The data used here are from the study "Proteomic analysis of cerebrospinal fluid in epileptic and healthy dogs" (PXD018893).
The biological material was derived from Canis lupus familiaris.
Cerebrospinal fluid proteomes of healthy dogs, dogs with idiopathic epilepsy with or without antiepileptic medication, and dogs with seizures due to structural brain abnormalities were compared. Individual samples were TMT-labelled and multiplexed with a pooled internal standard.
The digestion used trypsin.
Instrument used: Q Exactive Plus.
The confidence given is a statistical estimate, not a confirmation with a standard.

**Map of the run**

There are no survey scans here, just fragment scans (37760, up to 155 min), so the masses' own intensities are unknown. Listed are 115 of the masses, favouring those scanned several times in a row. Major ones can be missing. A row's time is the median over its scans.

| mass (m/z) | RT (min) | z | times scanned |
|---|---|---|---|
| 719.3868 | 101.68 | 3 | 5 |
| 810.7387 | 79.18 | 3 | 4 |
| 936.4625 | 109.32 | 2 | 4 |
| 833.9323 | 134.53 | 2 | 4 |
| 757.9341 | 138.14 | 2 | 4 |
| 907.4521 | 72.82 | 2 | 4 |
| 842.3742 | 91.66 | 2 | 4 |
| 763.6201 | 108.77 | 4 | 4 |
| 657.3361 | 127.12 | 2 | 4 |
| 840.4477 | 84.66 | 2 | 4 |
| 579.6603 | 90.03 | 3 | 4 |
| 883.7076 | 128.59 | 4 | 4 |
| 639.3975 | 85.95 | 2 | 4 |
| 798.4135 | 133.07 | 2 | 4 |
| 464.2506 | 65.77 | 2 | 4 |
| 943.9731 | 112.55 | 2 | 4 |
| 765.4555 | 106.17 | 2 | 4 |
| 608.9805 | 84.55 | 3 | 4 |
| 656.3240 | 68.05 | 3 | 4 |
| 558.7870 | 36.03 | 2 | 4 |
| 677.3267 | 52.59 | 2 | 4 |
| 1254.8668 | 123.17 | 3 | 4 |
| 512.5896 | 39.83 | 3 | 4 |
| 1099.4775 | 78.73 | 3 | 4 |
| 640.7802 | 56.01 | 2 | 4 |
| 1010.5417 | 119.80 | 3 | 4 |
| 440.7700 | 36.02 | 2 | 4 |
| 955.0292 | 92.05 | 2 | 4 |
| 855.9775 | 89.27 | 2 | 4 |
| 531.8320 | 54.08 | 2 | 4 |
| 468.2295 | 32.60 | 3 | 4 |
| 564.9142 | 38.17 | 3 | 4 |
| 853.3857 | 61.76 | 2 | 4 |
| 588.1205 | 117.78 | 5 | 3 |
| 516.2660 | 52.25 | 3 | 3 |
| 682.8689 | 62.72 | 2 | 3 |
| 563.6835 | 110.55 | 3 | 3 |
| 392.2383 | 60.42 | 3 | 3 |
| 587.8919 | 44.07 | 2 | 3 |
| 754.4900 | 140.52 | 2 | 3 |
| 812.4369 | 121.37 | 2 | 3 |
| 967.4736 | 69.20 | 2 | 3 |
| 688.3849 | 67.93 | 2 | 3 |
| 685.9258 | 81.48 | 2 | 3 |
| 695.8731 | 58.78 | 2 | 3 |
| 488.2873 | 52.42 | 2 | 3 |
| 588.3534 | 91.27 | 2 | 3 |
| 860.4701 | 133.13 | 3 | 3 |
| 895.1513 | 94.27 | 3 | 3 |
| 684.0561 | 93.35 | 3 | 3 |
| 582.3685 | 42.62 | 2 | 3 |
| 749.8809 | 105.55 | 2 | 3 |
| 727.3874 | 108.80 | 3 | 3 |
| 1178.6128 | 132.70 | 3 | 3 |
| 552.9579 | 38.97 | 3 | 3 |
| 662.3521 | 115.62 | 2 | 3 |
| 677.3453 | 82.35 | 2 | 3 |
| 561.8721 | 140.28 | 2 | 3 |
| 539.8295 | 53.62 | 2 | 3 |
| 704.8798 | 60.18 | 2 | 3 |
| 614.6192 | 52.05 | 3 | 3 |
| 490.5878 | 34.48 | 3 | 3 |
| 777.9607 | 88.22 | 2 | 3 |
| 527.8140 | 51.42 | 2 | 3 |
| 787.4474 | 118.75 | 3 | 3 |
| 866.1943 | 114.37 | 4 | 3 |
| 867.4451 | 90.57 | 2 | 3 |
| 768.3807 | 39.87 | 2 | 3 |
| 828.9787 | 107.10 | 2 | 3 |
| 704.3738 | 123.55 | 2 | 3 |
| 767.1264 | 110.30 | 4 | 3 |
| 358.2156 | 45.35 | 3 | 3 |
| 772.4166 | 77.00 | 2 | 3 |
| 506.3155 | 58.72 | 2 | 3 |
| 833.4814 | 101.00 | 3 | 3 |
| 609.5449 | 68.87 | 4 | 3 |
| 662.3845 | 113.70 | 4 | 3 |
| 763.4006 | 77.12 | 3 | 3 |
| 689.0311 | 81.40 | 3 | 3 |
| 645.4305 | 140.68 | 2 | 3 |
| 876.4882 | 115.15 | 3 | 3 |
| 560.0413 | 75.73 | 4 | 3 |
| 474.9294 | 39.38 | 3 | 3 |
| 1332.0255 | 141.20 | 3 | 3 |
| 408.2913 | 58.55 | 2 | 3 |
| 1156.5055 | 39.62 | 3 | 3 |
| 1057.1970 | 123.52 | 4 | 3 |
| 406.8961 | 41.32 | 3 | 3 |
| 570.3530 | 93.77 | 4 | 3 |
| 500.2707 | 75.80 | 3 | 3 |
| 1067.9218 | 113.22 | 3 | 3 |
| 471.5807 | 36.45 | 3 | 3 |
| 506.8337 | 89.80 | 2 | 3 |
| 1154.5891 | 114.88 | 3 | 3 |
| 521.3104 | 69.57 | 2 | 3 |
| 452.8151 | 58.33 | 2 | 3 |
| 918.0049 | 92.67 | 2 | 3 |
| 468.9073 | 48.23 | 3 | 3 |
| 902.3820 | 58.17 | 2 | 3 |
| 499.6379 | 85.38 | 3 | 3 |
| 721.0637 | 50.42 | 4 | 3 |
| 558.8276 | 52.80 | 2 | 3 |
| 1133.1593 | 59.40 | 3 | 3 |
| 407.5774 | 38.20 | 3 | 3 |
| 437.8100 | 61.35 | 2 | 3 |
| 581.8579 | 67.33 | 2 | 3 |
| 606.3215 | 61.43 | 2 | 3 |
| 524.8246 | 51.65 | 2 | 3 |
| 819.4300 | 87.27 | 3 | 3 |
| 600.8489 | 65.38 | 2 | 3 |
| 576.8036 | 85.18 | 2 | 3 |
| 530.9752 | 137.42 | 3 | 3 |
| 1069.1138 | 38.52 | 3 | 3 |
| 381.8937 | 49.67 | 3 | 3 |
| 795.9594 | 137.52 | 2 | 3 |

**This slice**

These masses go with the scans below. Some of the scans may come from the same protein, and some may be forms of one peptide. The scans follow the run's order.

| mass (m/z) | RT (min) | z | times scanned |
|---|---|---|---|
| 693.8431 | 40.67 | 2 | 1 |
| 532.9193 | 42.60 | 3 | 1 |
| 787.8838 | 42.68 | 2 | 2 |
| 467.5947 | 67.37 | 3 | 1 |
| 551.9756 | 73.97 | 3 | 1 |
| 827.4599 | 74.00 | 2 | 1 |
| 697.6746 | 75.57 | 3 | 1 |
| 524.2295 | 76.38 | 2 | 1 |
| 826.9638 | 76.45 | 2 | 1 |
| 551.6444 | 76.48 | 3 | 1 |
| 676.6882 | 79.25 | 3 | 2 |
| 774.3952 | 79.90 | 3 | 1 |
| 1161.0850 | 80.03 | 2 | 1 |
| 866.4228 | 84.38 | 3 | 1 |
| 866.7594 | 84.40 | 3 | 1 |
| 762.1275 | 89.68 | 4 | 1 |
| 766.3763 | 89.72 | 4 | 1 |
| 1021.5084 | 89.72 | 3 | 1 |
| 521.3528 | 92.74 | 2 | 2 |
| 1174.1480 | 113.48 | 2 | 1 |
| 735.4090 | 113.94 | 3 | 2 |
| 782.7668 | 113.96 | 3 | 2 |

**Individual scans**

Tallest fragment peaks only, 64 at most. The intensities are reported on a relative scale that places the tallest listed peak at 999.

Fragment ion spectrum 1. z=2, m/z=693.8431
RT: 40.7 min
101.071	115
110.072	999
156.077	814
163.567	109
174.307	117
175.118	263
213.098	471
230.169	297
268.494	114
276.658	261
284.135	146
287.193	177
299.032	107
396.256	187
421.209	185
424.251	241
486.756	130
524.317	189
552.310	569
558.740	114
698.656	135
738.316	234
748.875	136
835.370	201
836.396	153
Matched peaks: -
Top candidate: no reliable match

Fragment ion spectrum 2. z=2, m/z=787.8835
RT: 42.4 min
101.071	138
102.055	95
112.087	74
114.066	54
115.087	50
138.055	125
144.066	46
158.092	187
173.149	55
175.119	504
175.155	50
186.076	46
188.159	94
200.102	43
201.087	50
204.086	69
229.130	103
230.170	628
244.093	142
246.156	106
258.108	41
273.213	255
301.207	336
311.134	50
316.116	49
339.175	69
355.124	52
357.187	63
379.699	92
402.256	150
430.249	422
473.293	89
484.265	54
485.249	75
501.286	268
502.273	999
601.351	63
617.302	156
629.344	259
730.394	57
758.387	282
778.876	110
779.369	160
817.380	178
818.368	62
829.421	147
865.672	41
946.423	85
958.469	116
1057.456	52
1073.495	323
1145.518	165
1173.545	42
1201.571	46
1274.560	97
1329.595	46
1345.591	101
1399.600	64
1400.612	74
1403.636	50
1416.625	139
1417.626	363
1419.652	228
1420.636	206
Matched peaks:
- immonium Q, 101.071
- immonium E, 102.055
- immonium R-NH3, 112.087
- y1-NH3, 158.092
- y1, 175.119
- internal AQ, 200.102
- internal EA, 201.087
- y2-NH3, 229.130
- whole tag, 230.170
- internal DQ, 244.093
- y2, 246.156
- internal QE, 258.108
- a1, 273.213
- b1, 301.207
- internal AED, 316.116
- y3-NH3, 357.187
- a2, 402.256
- b2, 430.249
- a3, 473.293
- y4-H2O, 484.265
- y4-NH3, 485.249
- b3, 501.286
- y4, 502.273
- a4, 601.351
- y5, 617.302
- b4, 629.344
- a5, 730.394
- b5, 758.387
- p-H2O^2, 778.876
- p-NH3^2, 779.369
- y7, 817.380
- b6, 829.421
- y8, 946.423
- b7, 958.469
- y9-NH3, 1057.456
- b8, 1073.495
- y10, 1145.518
- y11, 1274.560
Top candidate: (+229.16)-AEAQEAEDQQAR
ID confidence: confident, 99%
Source protein: Proprotein convertase subtilisin/kexin type 1 inhibitor (A0A8C0N063)

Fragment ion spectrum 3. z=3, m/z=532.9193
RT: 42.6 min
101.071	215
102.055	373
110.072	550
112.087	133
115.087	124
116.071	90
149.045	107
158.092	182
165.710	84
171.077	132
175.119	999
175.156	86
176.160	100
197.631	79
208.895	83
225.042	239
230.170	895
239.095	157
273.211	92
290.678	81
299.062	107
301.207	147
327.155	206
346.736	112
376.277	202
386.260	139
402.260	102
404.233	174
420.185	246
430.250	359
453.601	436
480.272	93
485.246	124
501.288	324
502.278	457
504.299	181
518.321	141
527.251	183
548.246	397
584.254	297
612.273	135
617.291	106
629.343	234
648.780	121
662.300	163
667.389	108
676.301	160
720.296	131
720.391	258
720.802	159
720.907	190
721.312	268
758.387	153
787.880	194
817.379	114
Compared with scan 2, the neutral mass is about 21.98 Da heavier. Shared peaks include that scan's b1, b2, b3, b4, b5, y1 and y4.
Matched peaks:
- immonium Q, 101.071
- immonium E, 102.055
- immonium R-NH3, 112.087
- y1-NH3, 158.092
- y1, 175.119
- whole tag, 230.170
- a1, 273.211
- b1, 301.207
- a2, 402.260
- y7^2, 420.185
- b2, 430.250
- y4-NH3, 485.246
- b3, 501.288
- y4, 502.278
- p-NH3^3, 527.251
- y10^2, 584.254
- b4, 629.343
- y11^2, 648.780
- b5, 758.387
Top candidate: (+229.16)-AEAQEAEDQQAR plus a sodium ion in place of a proton (+21.982 Da), site not determined
ID confidence: probable, 90%
Source protein: Proprotein convertase subtilisin/kexin type 1 inhibitor (A0A8C0N063)

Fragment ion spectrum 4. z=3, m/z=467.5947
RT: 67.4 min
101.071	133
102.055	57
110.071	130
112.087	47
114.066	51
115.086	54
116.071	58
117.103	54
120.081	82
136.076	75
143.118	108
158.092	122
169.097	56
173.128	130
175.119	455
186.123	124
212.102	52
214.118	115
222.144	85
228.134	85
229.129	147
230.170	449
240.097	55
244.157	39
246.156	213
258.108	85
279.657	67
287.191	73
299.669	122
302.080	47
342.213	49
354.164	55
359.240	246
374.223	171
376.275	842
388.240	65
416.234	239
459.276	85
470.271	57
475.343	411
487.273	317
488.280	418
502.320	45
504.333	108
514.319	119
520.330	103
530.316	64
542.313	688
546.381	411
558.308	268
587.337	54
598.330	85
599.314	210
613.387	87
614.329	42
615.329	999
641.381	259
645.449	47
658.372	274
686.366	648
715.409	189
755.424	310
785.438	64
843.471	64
Matched peaks:
- immonium Q, 101.071
- immonium E, 102.055
- immonium R-NH3, 112.087
- y1-NH3, 158.092
- y1, 175.119
- internal VQ, 228.134
- y2-NH3, 229.129
- whole tag, 230.170
- internal QE-H2O, 240.097
- y2, 246.156
- internal QE, 258.108
- b1, 287.191
- y5-H2O^2, 299.669
- y3-NH3, 342.213
- y3, 359.240
- a2, 388.240
- b2, 416.234
- a3, 459.276
- y4-H2O, 470.271
- b3, 487.273
- y4, 488.280
- a4, 530.316
- b4, 558.308
- a5, 587.337
- y5-H2O, 598.330
- y5-NH3, 599.314
- b5, 615.329
- a6, 658.372
- b6, 686.366
- y6, 715.409
- b7, 785.438
- y8, 843.471
Top candidate: (+229.16)-GEAAGAVQELAR
ID confidence: confident, 99%
Source protein: Proprotein convertase subtilisin/kexin type 1 inhibitor (A0A8C0N063)
Another precursor seems to contribute: (+229.16)-GSPAVNVAVK(+229.16) [z=3] - b2 374.223, y1 376.275, y2 475.343, b4 542.313, y3 546.381, b5 641.381, y4 645.449, b6 755.424

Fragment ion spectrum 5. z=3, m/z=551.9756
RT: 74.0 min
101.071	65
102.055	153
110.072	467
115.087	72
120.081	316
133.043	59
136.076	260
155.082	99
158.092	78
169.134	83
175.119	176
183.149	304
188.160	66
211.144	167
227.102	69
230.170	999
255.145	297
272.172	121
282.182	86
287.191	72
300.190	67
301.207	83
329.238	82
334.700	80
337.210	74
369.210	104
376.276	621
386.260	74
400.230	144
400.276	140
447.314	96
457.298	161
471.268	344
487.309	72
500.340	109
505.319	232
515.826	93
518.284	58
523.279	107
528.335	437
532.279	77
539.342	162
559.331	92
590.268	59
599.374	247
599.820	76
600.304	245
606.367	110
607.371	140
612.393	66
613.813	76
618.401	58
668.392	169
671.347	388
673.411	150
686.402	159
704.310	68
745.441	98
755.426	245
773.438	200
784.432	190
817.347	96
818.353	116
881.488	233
Matched peaks:
- immonium E, 102.055
- y1-NH3, 158.092
- y1, 175.119
- whole tag, 230.170
- y2-NH3, 255.145
- y2, 272.172
- internal PLA, 282.182
- b1, 287.191
- internal SPLA, 369.210
- y4, 400.230
- b2, 400.276
- b3, 457.298
- y5, 471.268
- a4, 500.340
- b4, 528.335
- b5, 599.374
- y6, 600.304
- b6-H2O, 668.392
- y7, 671.347
- b6, 686.402
- a7, 745.441
- b7-H2O, 755.426
- b7, 773.438
- y8, 784.432
- y9, 881.488
Top candidate: (+229.16)-GLGAASSPLAEAGAPR
ID confidence: confident, 99%
Source protein: Proprotein convertase subtilisin/kexin type 1 inhibitor (A0A8C0N063)

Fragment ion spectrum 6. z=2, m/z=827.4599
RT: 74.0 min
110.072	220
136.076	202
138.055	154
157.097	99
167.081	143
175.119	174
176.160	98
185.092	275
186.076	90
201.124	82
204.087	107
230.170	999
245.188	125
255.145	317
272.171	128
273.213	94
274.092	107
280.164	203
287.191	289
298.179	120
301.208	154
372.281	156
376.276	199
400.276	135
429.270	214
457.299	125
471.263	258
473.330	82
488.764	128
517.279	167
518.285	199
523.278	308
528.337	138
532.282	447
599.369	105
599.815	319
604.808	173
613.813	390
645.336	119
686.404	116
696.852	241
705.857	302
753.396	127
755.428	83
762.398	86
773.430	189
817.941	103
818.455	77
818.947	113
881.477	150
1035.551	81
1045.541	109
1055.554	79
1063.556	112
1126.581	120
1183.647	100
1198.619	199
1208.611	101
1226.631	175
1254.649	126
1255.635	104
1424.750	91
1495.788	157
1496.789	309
Same neutral mass as scan 5, in a different charge state and at about the same time. Shared peaks include scan 5's b4, b5, b6, b7, y1, y2, y5 and y9.
Matched peaks:
- y1, 175.119
- whole tag, 230.170
- y2-NH3, 255.145
- y2, 272.171
- b1, 287.191
- a2, 372.281
- b2, 400.276
- b3, 457.299
- y5, 471.263
- b4, 528.337
- b5, 599.369
- b6, 686.404
- b7-H2O, 755.428
- b7, 773.430
- p-H2O^2, 818.455
- p-NH3^2, 818.947
- y9, 881.477
- y11, 1055.554
- y12, 1126.581
- b11, 1183.647
- y14, 1254.649
Top candidate: (+229.16)-GLGAASSPLAEAGAPR
ID confidence: confident, 99%
Source protein: Proprotein convertase subtilisin/kexin type 1 inhibitor (A0A8C0N063)

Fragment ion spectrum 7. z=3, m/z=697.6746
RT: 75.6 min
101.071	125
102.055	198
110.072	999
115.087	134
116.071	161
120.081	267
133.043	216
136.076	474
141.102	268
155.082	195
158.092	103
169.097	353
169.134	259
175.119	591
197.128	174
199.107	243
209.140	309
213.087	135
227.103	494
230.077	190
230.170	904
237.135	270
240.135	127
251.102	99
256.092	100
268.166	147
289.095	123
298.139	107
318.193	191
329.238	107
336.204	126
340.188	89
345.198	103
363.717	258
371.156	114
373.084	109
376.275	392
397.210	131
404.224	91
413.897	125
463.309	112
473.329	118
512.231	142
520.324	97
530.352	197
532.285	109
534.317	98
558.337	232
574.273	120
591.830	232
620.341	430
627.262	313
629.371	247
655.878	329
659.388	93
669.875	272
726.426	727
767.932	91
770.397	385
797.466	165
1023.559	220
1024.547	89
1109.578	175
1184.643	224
Matched peaks:
- immonium Q, 101.071
- immonium E, 102.055
- y1-NH3, 158.092
- y1, 175.119
- b3-H2O, 256.092
- y7^2, 363.717
- b4, 371.156
- y5, 558.337
- y6, 629.371
- y7, 726.426
- y8, 797.466
- y10, 1023.559
Top candidate: ASDPAPGLEDDPEAPAAQLAR
ID confidence: probable, 90%
Source protein: Proprotein convertase subtilisin/kexin type 1 inhibitor (A0A8C0N063)

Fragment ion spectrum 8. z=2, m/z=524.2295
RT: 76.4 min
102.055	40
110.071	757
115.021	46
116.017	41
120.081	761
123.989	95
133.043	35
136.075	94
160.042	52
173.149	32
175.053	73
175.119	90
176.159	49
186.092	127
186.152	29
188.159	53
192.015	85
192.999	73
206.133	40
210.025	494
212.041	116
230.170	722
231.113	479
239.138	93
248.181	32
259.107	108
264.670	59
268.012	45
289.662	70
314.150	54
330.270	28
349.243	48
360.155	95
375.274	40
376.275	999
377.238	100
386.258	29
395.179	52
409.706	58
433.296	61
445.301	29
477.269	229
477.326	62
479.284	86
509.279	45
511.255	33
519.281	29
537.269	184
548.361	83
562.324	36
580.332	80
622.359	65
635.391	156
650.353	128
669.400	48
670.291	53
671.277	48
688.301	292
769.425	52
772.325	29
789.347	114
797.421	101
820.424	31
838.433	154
Matched peaks: -
Top candidate: unidentified

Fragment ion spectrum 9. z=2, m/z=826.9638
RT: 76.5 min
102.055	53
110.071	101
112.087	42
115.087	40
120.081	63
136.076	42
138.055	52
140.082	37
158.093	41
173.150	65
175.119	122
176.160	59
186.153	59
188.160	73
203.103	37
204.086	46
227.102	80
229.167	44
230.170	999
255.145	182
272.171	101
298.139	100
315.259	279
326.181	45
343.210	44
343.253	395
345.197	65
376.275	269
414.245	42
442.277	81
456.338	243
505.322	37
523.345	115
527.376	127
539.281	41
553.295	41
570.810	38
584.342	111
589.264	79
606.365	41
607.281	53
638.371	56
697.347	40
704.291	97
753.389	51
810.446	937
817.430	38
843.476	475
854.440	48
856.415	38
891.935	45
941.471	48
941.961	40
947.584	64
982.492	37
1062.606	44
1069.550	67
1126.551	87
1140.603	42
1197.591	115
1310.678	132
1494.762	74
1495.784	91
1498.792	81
Matched peaks:
- immonium E, 102.055
- immonium R-NH3, 112.087
- y1-NH3, 158.093
- y1, 175.119
- internal PE, 227.102
- whole tag, 230.170
- y2-NH3, 255.145
- y2, 272.171
- internal PEA, 298.139
- a1, 315.259
- y3-NH3, 326.181
- y3, 343.210
- b1, 343.253
- y4, 414.245
- b2, 456.338
- b3, 527.376
- internal PEAVAA, 539.281
- y6, 584.342
- y8, 810.446
- b7, 843.476
- y10, 982.492
- y12, 1126.551
- b10, 1140.603
- y13, 1197.591
- y14, 1310.678
Top candidate: (+229.16)-ILAGSGDPEAVAAPR
ID confidence: confident, 99%
Source protein: Proprotein convertase subtilisin/kexin type 1 inhibitor (A0A8C0N063)

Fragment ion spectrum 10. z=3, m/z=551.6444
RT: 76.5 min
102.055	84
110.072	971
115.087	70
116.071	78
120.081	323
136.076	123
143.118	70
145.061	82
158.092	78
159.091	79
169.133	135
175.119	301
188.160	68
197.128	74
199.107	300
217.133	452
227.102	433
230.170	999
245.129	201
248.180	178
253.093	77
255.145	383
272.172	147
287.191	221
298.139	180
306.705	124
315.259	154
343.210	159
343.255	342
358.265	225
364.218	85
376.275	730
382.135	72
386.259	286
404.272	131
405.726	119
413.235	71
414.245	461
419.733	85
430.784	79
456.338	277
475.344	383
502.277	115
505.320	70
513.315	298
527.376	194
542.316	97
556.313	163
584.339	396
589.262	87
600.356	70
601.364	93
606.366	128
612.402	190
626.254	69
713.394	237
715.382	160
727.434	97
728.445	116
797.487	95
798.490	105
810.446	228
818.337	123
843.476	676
The same neutral mass as scan 9, in a different charge state and at about the same time. Recurring here: that scan's b2, b3, b7, y1, y2, y3, y4 and y8.
Matched peaks:
- immonium E, 102.055
- y1-NH3, 158.092
- y1, 175.119
- whole tag, 230.170
- y2-NH3, 255.145
- y2, 272.172
- internal PEA, 298.139
- a1, 315.259
- y3, 343.210
- b1, 343.255
- y8^2, 405.726
- y4, 414.245
- b2, 456.338
- y5, 513.315
- b3, 527.376
- y7, 713.394
- b6, 728.445
- y8, 810.446
- b7, 843.476
Top candidate: (+229.16)-ILAGSGDPEAVAAPR
ID confidence: confident, 99%
Source protein: Proprotein convertase subtilisin/kexin type 1 inhibitor (A0A8C0N063)
Another precursor seems to contribute: (+229.16)-LEAGDHPVELLAR [z=3] - b4 600.356, y5 601.364, b5 715.382, y7 797.487

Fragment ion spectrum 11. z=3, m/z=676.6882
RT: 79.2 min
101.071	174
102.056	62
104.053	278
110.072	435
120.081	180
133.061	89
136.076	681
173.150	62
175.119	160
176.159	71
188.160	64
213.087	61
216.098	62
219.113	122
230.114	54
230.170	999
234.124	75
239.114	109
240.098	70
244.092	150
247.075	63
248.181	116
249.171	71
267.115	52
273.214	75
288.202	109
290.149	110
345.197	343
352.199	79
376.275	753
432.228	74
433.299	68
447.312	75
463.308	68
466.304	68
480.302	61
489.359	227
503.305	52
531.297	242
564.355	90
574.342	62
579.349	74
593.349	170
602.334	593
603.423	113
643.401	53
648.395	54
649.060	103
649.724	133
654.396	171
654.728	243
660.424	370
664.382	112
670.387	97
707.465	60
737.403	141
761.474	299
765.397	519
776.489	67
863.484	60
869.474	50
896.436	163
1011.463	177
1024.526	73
Matched peaks:
- immonium Q, 101.071
- immonium M, 104.053
- immonium Y, 136.076
- internal DQ-CO, 216.098
- internal QT, 230.114
- whole tag, 230.170
- internal DQ, 244.092
- internal MD, 247.075
- b1, 345.197
- y1, 376.275
- b2, 432.228
- y2, 489.359
- a3, 503.305
- b3, 531.297
- a4, 574.342
- b4, 602.334
- y4-NH3, 643.401
- y4, 660.424
- a5, 737.403
- y5, 761.474
- b5, 765.397
- b6, 896.436
- b7, 1011.463
Top candidate: (+229.16)-N(+0.98)SVAYMDQQTGNLK(+229.16)
ID confidence: confident, 99%
Source protein: Collagen alpha-1(I) chain (COL1A1, Q9XSJ7)

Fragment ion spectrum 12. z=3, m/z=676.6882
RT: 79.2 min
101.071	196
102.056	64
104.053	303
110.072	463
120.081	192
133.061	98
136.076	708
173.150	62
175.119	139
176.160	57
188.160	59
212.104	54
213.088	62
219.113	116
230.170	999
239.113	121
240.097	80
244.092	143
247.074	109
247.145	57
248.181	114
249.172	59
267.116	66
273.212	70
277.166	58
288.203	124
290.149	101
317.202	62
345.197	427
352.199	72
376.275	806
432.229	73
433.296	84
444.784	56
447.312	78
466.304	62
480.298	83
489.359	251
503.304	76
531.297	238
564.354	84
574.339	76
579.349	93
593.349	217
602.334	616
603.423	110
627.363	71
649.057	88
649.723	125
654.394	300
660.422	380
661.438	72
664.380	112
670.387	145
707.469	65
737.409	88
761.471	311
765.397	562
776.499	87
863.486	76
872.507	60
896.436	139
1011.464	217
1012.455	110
The same precursor as scan 11 and at about the same time. Recurring here: scan 11's b4, b5, b6, b7, y1, y2, y4 and y5.
Matched peaks:
- immonium Q, 101.071
- immonium M, 104.053
- immonium Y, 136.076
- whole tag, 230.170
- internal DQ, 244.092
- internal MD, 247.074
- a1, 317.202
- b1, 345.197
- y1, 376.275
- b2, 432.229
- y2, 489.359
- a3, 503.304
- b3, 531.297
- a4, 574.339
- b4, 602.334
- y4, 660.422
- y5, 761.471
- b5, 765.397
- y6-NH3, 872.507
- b6, 896.436
- b7, 1011.464
Top candidate: (+229.16)-N(+0.98)SVAYMDQQTGNLK(+229.16)
ID confidence: confident, 99%
Source protein: Collagen alpha-1(I) chain (COL1A1, Q9XSJ7)

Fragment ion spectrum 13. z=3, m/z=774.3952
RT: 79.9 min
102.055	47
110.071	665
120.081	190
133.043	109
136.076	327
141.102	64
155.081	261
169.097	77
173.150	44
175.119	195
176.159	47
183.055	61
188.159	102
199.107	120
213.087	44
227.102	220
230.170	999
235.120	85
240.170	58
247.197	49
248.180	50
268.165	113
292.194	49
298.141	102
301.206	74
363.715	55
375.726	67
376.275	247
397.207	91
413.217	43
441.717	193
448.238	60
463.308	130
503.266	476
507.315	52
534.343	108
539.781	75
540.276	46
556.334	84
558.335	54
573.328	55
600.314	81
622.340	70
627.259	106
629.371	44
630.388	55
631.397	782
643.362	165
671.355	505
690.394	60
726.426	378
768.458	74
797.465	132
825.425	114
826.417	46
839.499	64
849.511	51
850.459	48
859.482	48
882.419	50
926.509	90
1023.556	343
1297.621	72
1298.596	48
Matched peaks:
- immonium E, 102.055
- y1, 175.119
- whole tag, 230.170
- internal PGL, 268.165
- internal PEA, 298.141
- b1, 301.206
- y7^2, 363.715
- internal PGLE, 397.207
- b3, 503.266
- y5, 558.335
- b4, 600.314
- internal PGLEDD, 627.259
- y6, 629.371
- a5, 643.362
- b5, 671.355
- y7, 726.426
- y8, 797.465
- b7, 825.425
- y9, 926.509
- y10, 1023.556
- b11, 1297.621
Top candidate: (+229.16)-ASDPAPGLEDDPEAPAAQLAR picked at isotope +1
ID confidence: confident, 99%
Source protein: Proprotein convertase subtilisin/kexin type 1 inhibitor (A0A8C0N063)

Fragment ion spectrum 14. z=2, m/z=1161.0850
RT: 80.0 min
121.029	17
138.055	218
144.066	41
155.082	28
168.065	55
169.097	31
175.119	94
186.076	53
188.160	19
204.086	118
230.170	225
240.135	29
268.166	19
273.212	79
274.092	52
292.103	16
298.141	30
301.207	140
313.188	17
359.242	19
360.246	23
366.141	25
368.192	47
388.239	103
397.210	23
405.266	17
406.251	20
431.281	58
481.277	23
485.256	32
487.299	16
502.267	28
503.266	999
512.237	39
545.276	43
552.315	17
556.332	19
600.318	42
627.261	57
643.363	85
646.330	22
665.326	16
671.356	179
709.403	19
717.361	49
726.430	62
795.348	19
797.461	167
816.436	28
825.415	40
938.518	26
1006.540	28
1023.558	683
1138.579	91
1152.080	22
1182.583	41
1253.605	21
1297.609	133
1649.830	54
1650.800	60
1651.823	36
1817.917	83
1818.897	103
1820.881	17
Matched peaks:
- internal PG, 155.082
- internal PA, 169.097
- y1, 175.119
- whole tag, 230.170
- internal APA, 240.135
- internal PGL, 268.166
- a1, 273.212
- internal PEA, 298.141
- b1, 301.207
- internal AQL, 313.188
- y3, 359.242
- a2, 360.246
- internal PAAQ, 368.192
- b2, 388.239
- internal PGLE, 397.210
- internal PAAQL, 481.277
- b3-H2O, 485.256
- y4, 487.299
- b3, 503.266
- internal PGLED, 512.237
- internal PAAQLA, 552.315
- b4, 600.318
- internal PGLEDD, 627.261
- a5, 643.363
- b5, 671.356
- y7-NH3, 709.403
- y7, 726.430
- y8, 797.461
- b8, 938.518
- y10-NH3, 1006.540
- y10, 1023.558
- y11, 1138.579
- p-NH3^2, 1152.080
- b10, 1182.583
- y12, 1253.605
- b11, 1297.609
- y18, 1817.917
Top candidate: (+229.16)-ASDPAPGLEDDPEAPAAQLAR picked at isotope +1
ID confidence: confident, 99%
Source protein: Proprotein convertase subtilisin/kexin type 1 inhibitor (A0A8C0N063)

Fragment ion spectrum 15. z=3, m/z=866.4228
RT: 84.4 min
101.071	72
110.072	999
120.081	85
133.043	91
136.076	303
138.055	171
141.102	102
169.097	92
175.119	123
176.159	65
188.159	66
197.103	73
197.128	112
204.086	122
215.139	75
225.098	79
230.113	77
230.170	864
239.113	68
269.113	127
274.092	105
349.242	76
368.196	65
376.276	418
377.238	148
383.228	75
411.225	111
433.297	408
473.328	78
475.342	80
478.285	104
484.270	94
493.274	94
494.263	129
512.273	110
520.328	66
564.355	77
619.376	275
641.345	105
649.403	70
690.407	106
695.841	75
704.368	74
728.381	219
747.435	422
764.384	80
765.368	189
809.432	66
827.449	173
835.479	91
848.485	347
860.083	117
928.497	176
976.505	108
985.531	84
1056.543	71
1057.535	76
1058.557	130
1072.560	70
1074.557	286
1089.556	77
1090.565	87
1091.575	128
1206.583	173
Matched peaks:
- immonium H, 110.072
- immonium F, 120.081
- immonium C(cam), 133.043
- immonium Y, 136.076
- internal SH-CO, 197.103
- internal SH, 225.098
- internal TGA, 230.113
- whole tag, 230.170
- internal HT, 239.113
- a1, 349.242
- y1, 376.276
- b1, 377.238
- y2, 433.297
- b2, 478.285
- y7-H2O^2, 484.270
- y7^2, 493.274
- y3, 619.376
- b3, 641.345
- y4, 690.407
- y11^2, 695.841
- b4, 728.381
- y5, 747.435
- b5-H2O, 809.432
- b5, 827.449
- y6, 848.485
- p-H2O^3, 860.083
- b6, 928.497
- y7, 985.531
- b8, 1206.583
Top candidate: (+229.16)-FTYSVTYDGC(+57.02)TSHTGAWGK(+229.16) picked at isotope +1
ID confidence: confident, 99%
Source protein: Collagen alpha-1(I) chain (COL1A1, Q9XSJ7)

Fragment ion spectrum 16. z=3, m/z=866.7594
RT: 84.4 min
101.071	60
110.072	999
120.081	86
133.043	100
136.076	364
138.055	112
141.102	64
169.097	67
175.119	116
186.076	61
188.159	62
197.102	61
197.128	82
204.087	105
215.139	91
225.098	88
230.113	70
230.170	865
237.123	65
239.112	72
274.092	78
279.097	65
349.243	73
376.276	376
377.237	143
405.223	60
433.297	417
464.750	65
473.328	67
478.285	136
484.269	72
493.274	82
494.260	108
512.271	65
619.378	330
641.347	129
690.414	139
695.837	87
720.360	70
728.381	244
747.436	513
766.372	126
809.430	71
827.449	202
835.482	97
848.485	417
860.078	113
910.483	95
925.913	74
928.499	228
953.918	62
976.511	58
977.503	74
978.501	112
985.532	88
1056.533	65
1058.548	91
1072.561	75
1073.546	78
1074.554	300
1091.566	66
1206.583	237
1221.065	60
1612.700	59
Matched peaks:
- immonium H, 110.072
- immonium F, 120.081
- immonium C(cam), 133.043
- immonium Y, 136.076
- internal SH-CO, 197.102
- internal SH, 225.098
- internal TGA, 230.113
- whole tag, 230.170
- internal HT, 239.112
- internal YD, 279.097
- a1, 349.243
- y1, 376.276
- b1, 377.237
- y2, 433.297
- b2, 478.285
- y7-H2O^2, 484.269
- y7^2, 493.274
- y3, 619.378
- b3, 641.347
- y4, 690.414
- y11^2, 695.837
- b4, 728.381
- y5, 747.436
- b5-H2O, 809.430
- b5, 827.449
- y6, 848.485
- p-H2O^3, 860.078
- b6-H2O, 910.483
- b6, 928.499
- b15^2, 953.918
- y7, 985.532
- y8, 1072.561
- b7-H2O, 1073.546
- b7-H2O M+1, 1074.554
- b7, 1091.566
- b8, 1206.583
Top candidate: (+229.16)-FTYSVTYDGC(+57.02)TSHTGAWGK(+229.16) picked at isotope +2
ID confidence: confident, 99%
Source protein: Collagen alpha-1(I) chain (COL1A1, Q9XSJ7)

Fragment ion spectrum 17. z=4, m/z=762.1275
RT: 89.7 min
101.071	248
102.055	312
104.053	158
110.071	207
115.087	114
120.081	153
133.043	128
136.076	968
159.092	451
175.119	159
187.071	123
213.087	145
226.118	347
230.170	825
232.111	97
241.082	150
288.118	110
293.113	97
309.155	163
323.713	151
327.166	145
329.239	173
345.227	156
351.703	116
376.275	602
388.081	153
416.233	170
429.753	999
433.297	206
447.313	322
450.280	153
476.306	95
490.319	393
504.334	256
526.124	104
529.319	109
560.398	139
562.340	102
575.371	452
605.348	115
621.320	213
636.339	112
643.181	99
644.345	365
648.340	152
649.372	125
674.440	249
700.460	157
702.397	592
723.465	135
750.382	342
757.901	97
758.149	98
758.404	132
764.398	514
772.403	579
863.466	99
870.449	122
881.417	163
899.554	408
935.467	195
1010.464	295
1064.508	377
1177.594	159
Matched peaks:
- immonium Q, 101.071
- immonium E, 102.055
- immonium M, 104.053
- immonium F, 120.081
- immonium C(cam), 133.043
- immonium Y, 136.076
- whole tag, 230.170
- internal ETG, 288.118
- internal PTQ-H2O, 309.155
- internal PTQ, 327.166
- b1, 329.239
- y1, 376.275
- y6^2, 450.280
- b2, 476.306
- y2, 504.334
- y3, 575.371
- b3, 636.339
- y4, 674.440
- b4, 750.382
- b5, 881.417
- y6, 899.554
- b6, 1010.464
Top candidate: (+229.16)-VFC(+57.02)NMETGETC(+57.02)VYPTQPQVAQK(+229.16)
ID confidence: confident, 99%
Source protein: Collagen alpha-1(I) chain (COL1A1, Q9XSJ7)

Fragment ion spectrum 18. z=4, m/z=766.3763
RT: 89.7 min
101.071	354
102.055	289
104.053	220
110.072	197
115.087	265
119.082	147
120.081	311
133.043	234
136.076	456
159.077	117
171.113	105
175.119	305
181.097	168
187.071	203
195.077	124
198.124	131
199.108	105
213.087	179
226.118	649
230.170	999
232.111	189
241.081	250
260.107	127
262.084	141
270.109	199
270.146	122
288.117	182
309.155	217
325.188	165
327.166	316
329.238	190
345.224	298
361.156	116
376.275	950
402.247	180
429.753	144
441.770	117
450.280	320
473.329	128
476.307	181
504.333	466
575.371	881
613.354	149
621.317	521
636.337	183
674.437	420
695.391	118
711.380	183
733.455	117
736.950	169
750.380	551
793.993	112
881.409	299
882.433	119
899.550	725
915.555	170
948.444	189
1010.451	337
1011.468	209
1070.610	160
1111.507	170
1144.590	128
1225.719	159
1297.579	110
Matched peaks:
- immonium Q, 101.071
- immonium E, 102.055
- immonium M, 104.053
- immonium F, 120.081
- immonium C(cam), 133.043
- immonium Y, 136.076
- internal TG, 159.077
- internal VA, 171.113
- internal GE, 187.071
- internal QP-CO, 198.124
- internal QP, 226.118
- whole tag, 230.170
- internal C(+57.02)V-CO, 232.111
- internal C(+57.02)V, 260.107
- internal TC(+57.02), 262.084
- internal ETG-H2O, 270.109
- internal ETG, 288.117
- internal TQP-H2O, 309.155
- internal PQV, 325.188
- internal TQP, 327.166
- b1, 329.238
- internal TC(+57.02)V, 361.156
- y1, 376.275
- y6-NH3^2, 441.770
- y6^2, 450.280
- b2, 476.307
- y2, 504.333
- y3, 575.371
- b3, 636.337
- y4, 674.437
- b4, 750.380
- b5, 881.409
- y6, 899.550
- b6, 1010.451
- b7, 1111.507
- b9, 1297.579
Top candidate: (+229.16)-VFC(+57.02)NMETGETC(+57.02)VYP(+15.99)TQPQVAQK(+229.16) picked at isotope +1
ID confidence: probable, 95%
Source protein: Collagen alpha-1(I) chain (COL1A1, Q9XSJ7)

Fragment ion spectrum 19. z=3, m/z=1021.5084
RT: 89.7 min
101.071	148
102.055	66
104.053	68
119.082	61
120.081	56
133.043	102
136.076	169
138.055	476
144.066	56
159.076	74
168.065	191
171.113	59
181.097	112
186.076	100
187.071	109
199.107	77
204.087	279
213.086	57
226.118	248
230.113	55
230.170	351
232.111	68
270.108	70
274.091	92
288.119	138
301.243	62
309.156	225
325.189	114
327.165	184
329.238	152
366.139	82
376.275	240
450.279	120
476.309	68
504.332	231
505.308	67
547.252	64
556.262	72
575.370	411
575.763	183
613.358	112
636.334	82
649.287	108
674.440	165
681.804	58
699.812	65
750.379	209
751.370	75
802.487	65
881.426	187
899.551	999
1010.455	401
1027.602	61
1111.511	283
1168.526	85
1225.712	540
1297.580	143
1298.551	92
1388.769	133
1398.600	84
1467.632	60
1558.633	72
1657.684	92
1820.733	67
Matched peaks:
- immonium Q, 101.071
- immonium E, 102.055
- immonium M, 104.053
- immonium F, 120.081
- immonium C(cam), 133.043
- immonium Y, 136.076
- internal TG, 159.076
- internal VA, 171.113
- internal GE, 187.071
- internal QP, 226.118
- internal TQ, 230.113
- whole tag, 230.170
- internal ETG-H2O, 270.108
- internal ETG, 288.119
- a1, 301.243
- internal TQP-H2O, 309.156
- internal PQV, 325.189
- internal TQP, 327.165
- b1, 329.238
- y1, 376.275
- y6^2, 450.279
- b2, 476.309
- y2, 504.332
- y3, 575.370
- b3, 636.334
- y4, 674.440
- b4, 750.379
- y5, 802.487
- b5, 881.426
- y6, 899.551
- b6, 1010.455
- y7, 1027.602
- b7, 1111.511
- b8, 1168.526
- b9, 1297.580
- b10, 1398.600
- b11, 1558.633
Top candidate: (+229.16)-VFC(+57.02)NMETGETC(+57.02)VYP(+15.99)TQPQVAQK(+229.16) picked at isotope +1
ID confidence: probable, 90%
Source protein: Collagen alpha-1(I) chain (COL1A1, Q9XSJ7)

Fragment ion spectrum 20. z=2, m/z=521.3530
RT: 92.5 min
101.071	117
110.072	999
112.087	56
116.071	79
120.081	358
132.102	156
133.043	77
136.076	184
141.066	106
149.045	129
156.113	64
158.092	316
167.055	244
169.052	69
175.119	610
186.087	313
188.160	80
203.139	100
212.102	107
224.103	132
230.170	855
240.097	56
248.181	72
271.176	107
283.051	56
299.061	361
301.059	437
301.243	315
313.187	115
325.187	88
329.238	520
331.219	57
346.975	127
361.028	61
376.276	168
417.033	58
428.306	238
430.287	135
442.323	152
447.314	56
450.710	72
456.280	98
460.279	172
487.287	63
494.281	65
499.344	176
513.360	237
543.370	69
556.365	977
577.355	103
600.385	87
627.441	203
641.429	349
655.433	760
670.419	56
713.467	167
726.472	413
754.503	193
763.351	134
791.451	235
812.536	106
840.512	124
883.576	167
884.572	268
Matched peaks:
- immonium Q, 101.071
- immonium R-NH3, 112.087
- y1-NH3, 158.092
- y1, 175.119
- whole tag, 230.170
- y2-NH3, 271.176
- a1, 301.243
- internal LAQ, 313.187
- b1, 329.238
- b2, 442.323
- b3, 513.360
- y5, 600.385
- y6, 713.467
- b5, 754.503
Top candidate: (+229.16)-VLAQLLR
ID confidence: confident, 99%
Source protein: Proprotein convertase subtilisin/kexin type 1 inhibitor (A0A8C0N063)

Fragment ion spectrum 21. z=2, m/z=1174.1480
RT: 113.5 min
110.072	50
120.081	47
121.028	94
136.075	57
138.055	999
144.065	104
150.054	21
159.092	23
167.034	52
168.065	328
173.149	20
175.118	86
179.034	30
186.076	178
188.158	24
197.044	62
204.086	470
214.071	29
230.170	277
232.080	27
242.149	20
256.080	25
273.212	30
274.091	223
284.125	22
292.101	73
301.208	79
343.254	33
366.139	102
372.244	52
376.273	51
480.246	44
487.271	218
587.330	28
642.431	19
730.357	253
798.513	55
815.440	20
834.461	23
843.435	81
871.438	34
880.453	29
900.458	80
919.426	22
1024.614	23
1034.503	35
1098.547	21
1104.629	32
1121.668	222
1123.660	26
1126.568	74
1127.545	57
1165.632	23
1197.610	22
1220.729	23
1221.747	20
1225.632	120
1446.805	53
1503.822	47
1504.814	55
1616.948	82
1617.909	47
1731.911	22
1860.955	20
Matched peaks:
- y1, 175.118
- whole tag, 230.170
- internal LGA, 242.149
- a1, 273.212
- internal GPE, 284.125
- b1, 301.208
- b2, 372.244
- internal PPEGV, 480.246
- b3, 487.271
- y6, 642.431
- b5, 730.357
- y8, 798.513
- a6, 815.440
- b6, 843.435
- b7, 900.458
- y10, 1024.614
- y11-NH3, 1104.629
- y11, 1121.668
- b9, 1126.568
- y12, 1220.729
- b10, 1225.632
- y14, 1446.805
- y16, 1616.948
Top candidate: (+229.16)-AADQDLGPEVPPEGVLGALLR picked at isotope +1
ID confidence: confident, 99%
Source protein: Proprotein convertase subtilisin/kexin type 1 inhibitor (A0A8C0N063)

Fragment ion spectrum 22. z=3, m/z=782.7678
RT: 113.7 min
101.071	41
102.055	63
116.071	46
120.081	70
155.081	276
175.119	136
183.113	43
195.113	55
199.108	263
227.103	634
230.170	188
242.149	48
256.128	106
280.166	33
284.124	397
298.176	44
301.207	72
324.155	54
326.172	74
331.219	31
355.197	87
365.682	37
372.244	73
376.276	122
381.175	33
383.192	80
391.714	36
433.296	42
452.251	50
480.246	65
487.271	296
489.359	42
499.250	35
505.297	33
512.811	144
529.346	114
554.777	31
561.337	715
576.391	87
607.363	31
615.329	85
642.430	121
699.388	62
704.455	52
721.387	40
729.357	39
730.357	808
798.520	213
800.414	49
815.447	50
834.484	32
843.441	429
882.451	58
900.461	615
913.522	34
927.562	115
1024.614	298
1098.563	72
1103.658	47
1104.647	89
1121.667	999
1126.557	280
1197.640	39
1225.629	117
Matched peaks:
- immonium Q, 101.071
- immonium E, 102.055
- internal GP, 155.081
- y1, 175.119
- internal PP, 195.113
- internal PE-CO, 199.108
- internal PE, 227.103
- whole tag, 230.170
- internal LGA, 242.149
- internal GPE, 284.124
- b1, 301.207
- internal PPE, 324.155
- internal PEV, 326.172
- b2, 372.244
- internal PPEG, 381.175
- internal DLGP, 383.192
- internal PPEGV, 480.246
- b3, 487.271
- y10^2, 512.811
- y5, 529.346
- y11^2, 561.337
- b4, 615.329
- y6, 642.430
- b5, 730.357
- y8, 798.520
- a6, 815.447
- b6, 843.441
- b7-H2O, 882.451
- b7, 900.461
- y9, 927.562
- y10, 1024.614
- a9, 1098.563
- y11-H2O, 1103.658
- y11-NH3, 1104.647
- y11, 1121.667
- b9, 1126.557
- b10, 1225.629
Top candidate: (+229.16)-AADQDLGPEVPPEGVLGALLR
ID confidence: confident, 99%
Source protein: Proprotein convertase subtilisin/kexin type 1 inhibitor (A0A8C0N063)
Another precursor seems to contribute: (+229.16)-TPAAETLSQLGQTLQSLK(+229.16) [z=3] - y1 376.276, y2 489.359, y3 576.391, b5 699.388, y4 704.455, b7 913.522

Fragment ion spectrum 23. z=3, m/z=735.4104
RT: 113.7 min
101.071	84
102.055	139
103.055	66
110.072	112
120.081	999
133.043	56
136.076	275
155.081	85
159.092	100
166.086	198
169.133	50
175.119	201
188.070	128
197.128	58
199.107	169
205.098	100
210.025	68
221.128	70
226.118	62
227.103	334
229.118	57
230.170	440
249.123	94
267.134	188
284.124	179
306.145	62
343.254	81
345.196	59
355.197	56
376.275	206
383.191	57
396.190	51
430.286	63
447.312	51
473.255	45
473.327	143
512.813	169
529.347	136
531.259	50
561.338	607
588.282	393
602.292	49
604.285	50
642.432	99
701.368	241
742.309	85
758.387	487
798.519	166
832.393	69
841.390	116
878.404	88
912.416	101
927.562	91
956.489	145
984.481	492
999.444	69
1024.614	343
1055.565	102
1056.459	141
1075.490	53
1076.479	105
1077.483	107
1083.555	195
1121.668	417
Compared with scan 22, the neutral mass is about 142.07 Da lighter. Recurring here: that scan's y5, y6, y8, y9, y10, y10^2, y11 and y11^2. Moved by the same mass: scan 22's b3 to 345.196 (b1 here), b4 to 473.255 (b2 here), b5 to 588.282 (b3 here), b6 to 701.368 (b4 here), b7 to 758.387 (b5 here).
Matched peaks:
- immonium Q, 101.071
- immonium E, 102.055
- y1, 175.119
- whole tag, 230.170
- internal GPE, 284.124
- b1, 345.196
- internal DLGP, 383.191
- b2, 473.255
- y10^2, 512.813
- y5, 529.347
- y11^2, 561.338
- b3, 588.282
- y6, 642.432
- b4, 701.368
- b5, 758.387
- y8, 798.519
- y9, 927.562
- a7, 956.489
- b7, 984.481
- y10, 1024.614
- b8, 1083.555
- y11, 1121.668
Top candidate: (+229.16)-DQDLGPEVPPEGVLGALLR
ID confidence: confident, 99%
Source protein: Proprotein convertase subtilisin/kexin type 1 inhibitor (A0A8C0N063)

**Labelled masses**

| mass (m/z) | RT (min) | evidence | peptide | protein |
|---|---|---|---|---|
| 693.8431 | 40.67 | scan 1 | unknown | - |
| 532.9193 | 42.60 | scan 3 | (+229.16)-AEAQEAEDQQAR and a sodium ion in place of a proton (+21.982 Da), position not fixed by the fragments | Proprotein convertase subtilisin/kexin type 1 inhibitor (A0A8C0N063) |
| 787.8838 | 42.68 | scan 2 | (+229.16)-AEAQEAEDQQAR | Proprotein convertase subtilisin/kexin type 1 inhibitor (A0A8C0N063) |
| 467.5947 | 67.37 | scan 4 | (+229.16)-GEAAGAVQELAR | Proprotein convertase subtilisin/kexin type 1 inhibitor (A0A8C0N063) |
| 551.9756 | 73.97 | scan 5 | (+229.16)-GLGAASSPLAEAGAPR | Proprotein convertase subtilisin/kexin type 1 inhibitor (A0A8C0N063) |
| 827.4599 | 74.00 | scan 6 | (+229.16)-GLGAASSPLAEAGAPR | Proprotein convertase subtilisin/kexin type 1 inhibitor (A0A8C0N063) |
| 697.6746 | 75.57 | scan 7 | ASDPAPGLEDDPEAPAAQLAR | Proprotein convertase subtilisin/kexin type 1 inhibitor (A0A8C0N063) |
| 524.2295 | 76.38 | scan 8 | unknown | - |
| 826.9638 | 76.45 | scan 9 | (+229.16)-ILAGSGDPEAVAAPR | Proprotein convertase subtilisin/kexin type 1 inhibitor (A0A8C0N063) |
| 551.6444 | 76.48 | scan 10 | (+229.16)-ILAGSGDPEAVAAPR | Proprotein convertase subtilisin/kexin type 1 inhibitor (A0A8C0N063) |
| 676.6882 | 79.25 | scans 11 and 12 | (+229.16)-N(+0.98)SVAYMDQQTGNLK(+229.16) | COL1A1 |
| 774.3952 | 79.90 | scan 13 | (+229.16)-ASDPAPGLEDDPEAPAAQLAR picked at isotope +1 | Proprotein convertase subtilisin/kexin type 1 inhibitor (A0A8C0N063) |
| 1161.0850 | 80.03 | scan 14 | (+229.16)-ASDPAPGLEDDPEAPAAQLAR picked at isotope +1 | Proprotein convertase subtilisin/kexin type 1 inhibitor (A0A8C0N063) |
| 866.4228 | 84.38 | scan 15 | (+229.16)-FTYSVTYDGC(+57.02)TSHTGAWGK(+229.16) picked at isotope +1 | COL1A1 |
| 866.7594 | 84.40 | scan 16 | (+229.16)-FTYSVTYDGC(+57.02)TSHTGAWGK(+229.16) picked at isotope +2 | COL1A1 |
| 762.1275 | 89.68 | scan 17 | (+229.16)-VFC(+57.02)NMETGETC(+57.02)VYPTQPQVAQK(+229.16) | COL1A1 |
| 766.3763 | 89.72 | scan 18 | (+229.16)-VFC(+57.02)NMETGETC(+57.02)VYP(+15.99)TQPQVAQK(+229.16) picked at isotope +1 | COL1A1 |
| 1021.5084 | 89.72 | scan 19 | (+229.16)-VFC(+57.02)NMETGETC(+57.02)VYP(+15.99)TQPQVAQK(+229.16) picked at isotope +1 | COL1A1 |
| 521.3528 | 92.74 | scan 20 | (+229.16)-VLAQLLR | Proprotein convertase subtilisin/kexin type 1 inhibitor (A0A8C0N063) |
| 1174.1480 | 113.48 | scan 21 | (+229.16)-AADQDLGPEVPPEGVLGALLR picked at isotope +1 | Proprotein convertase subtilisin/kexin type 1 inhibitor (A0A8C0N063) |
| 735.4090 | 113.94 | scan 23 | (+229.16)-DQDLGPEVPPEGVLGALLR | Proprotein convertase subtilisin/kexin type 1 inhibitor (A0A8C0N063) |
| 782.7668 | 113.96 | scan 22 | (+229.16)-AADQDLGPEVPPEGVLGALLR | Proprotein convertase subtilisin/kexin type 1 inhibitor (A0A8C0N063) |

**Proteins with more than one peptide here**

- Scans 2, 3, 4, 5, 6, 7, 9, 10, 13, 14, 20, 21, 22 and 23: 8 peptides of Proprotein convertase subtilisin/kexin type 1 inhibitor (A0A8C0N063). These scans cover residues 194-209, 218-229, 245-263, 270-290, 354-368 and 373-393 of its 412 residues.
- Scans 11, 12, 15, 16, 17, 18 and 19: 3 peptides of Collagen alpha-1(I) chain (COL1A1, Q9XSJ7). These scans cover residues 1285-1306, 1368-1381 and 1402-1420 of its 1460 residues.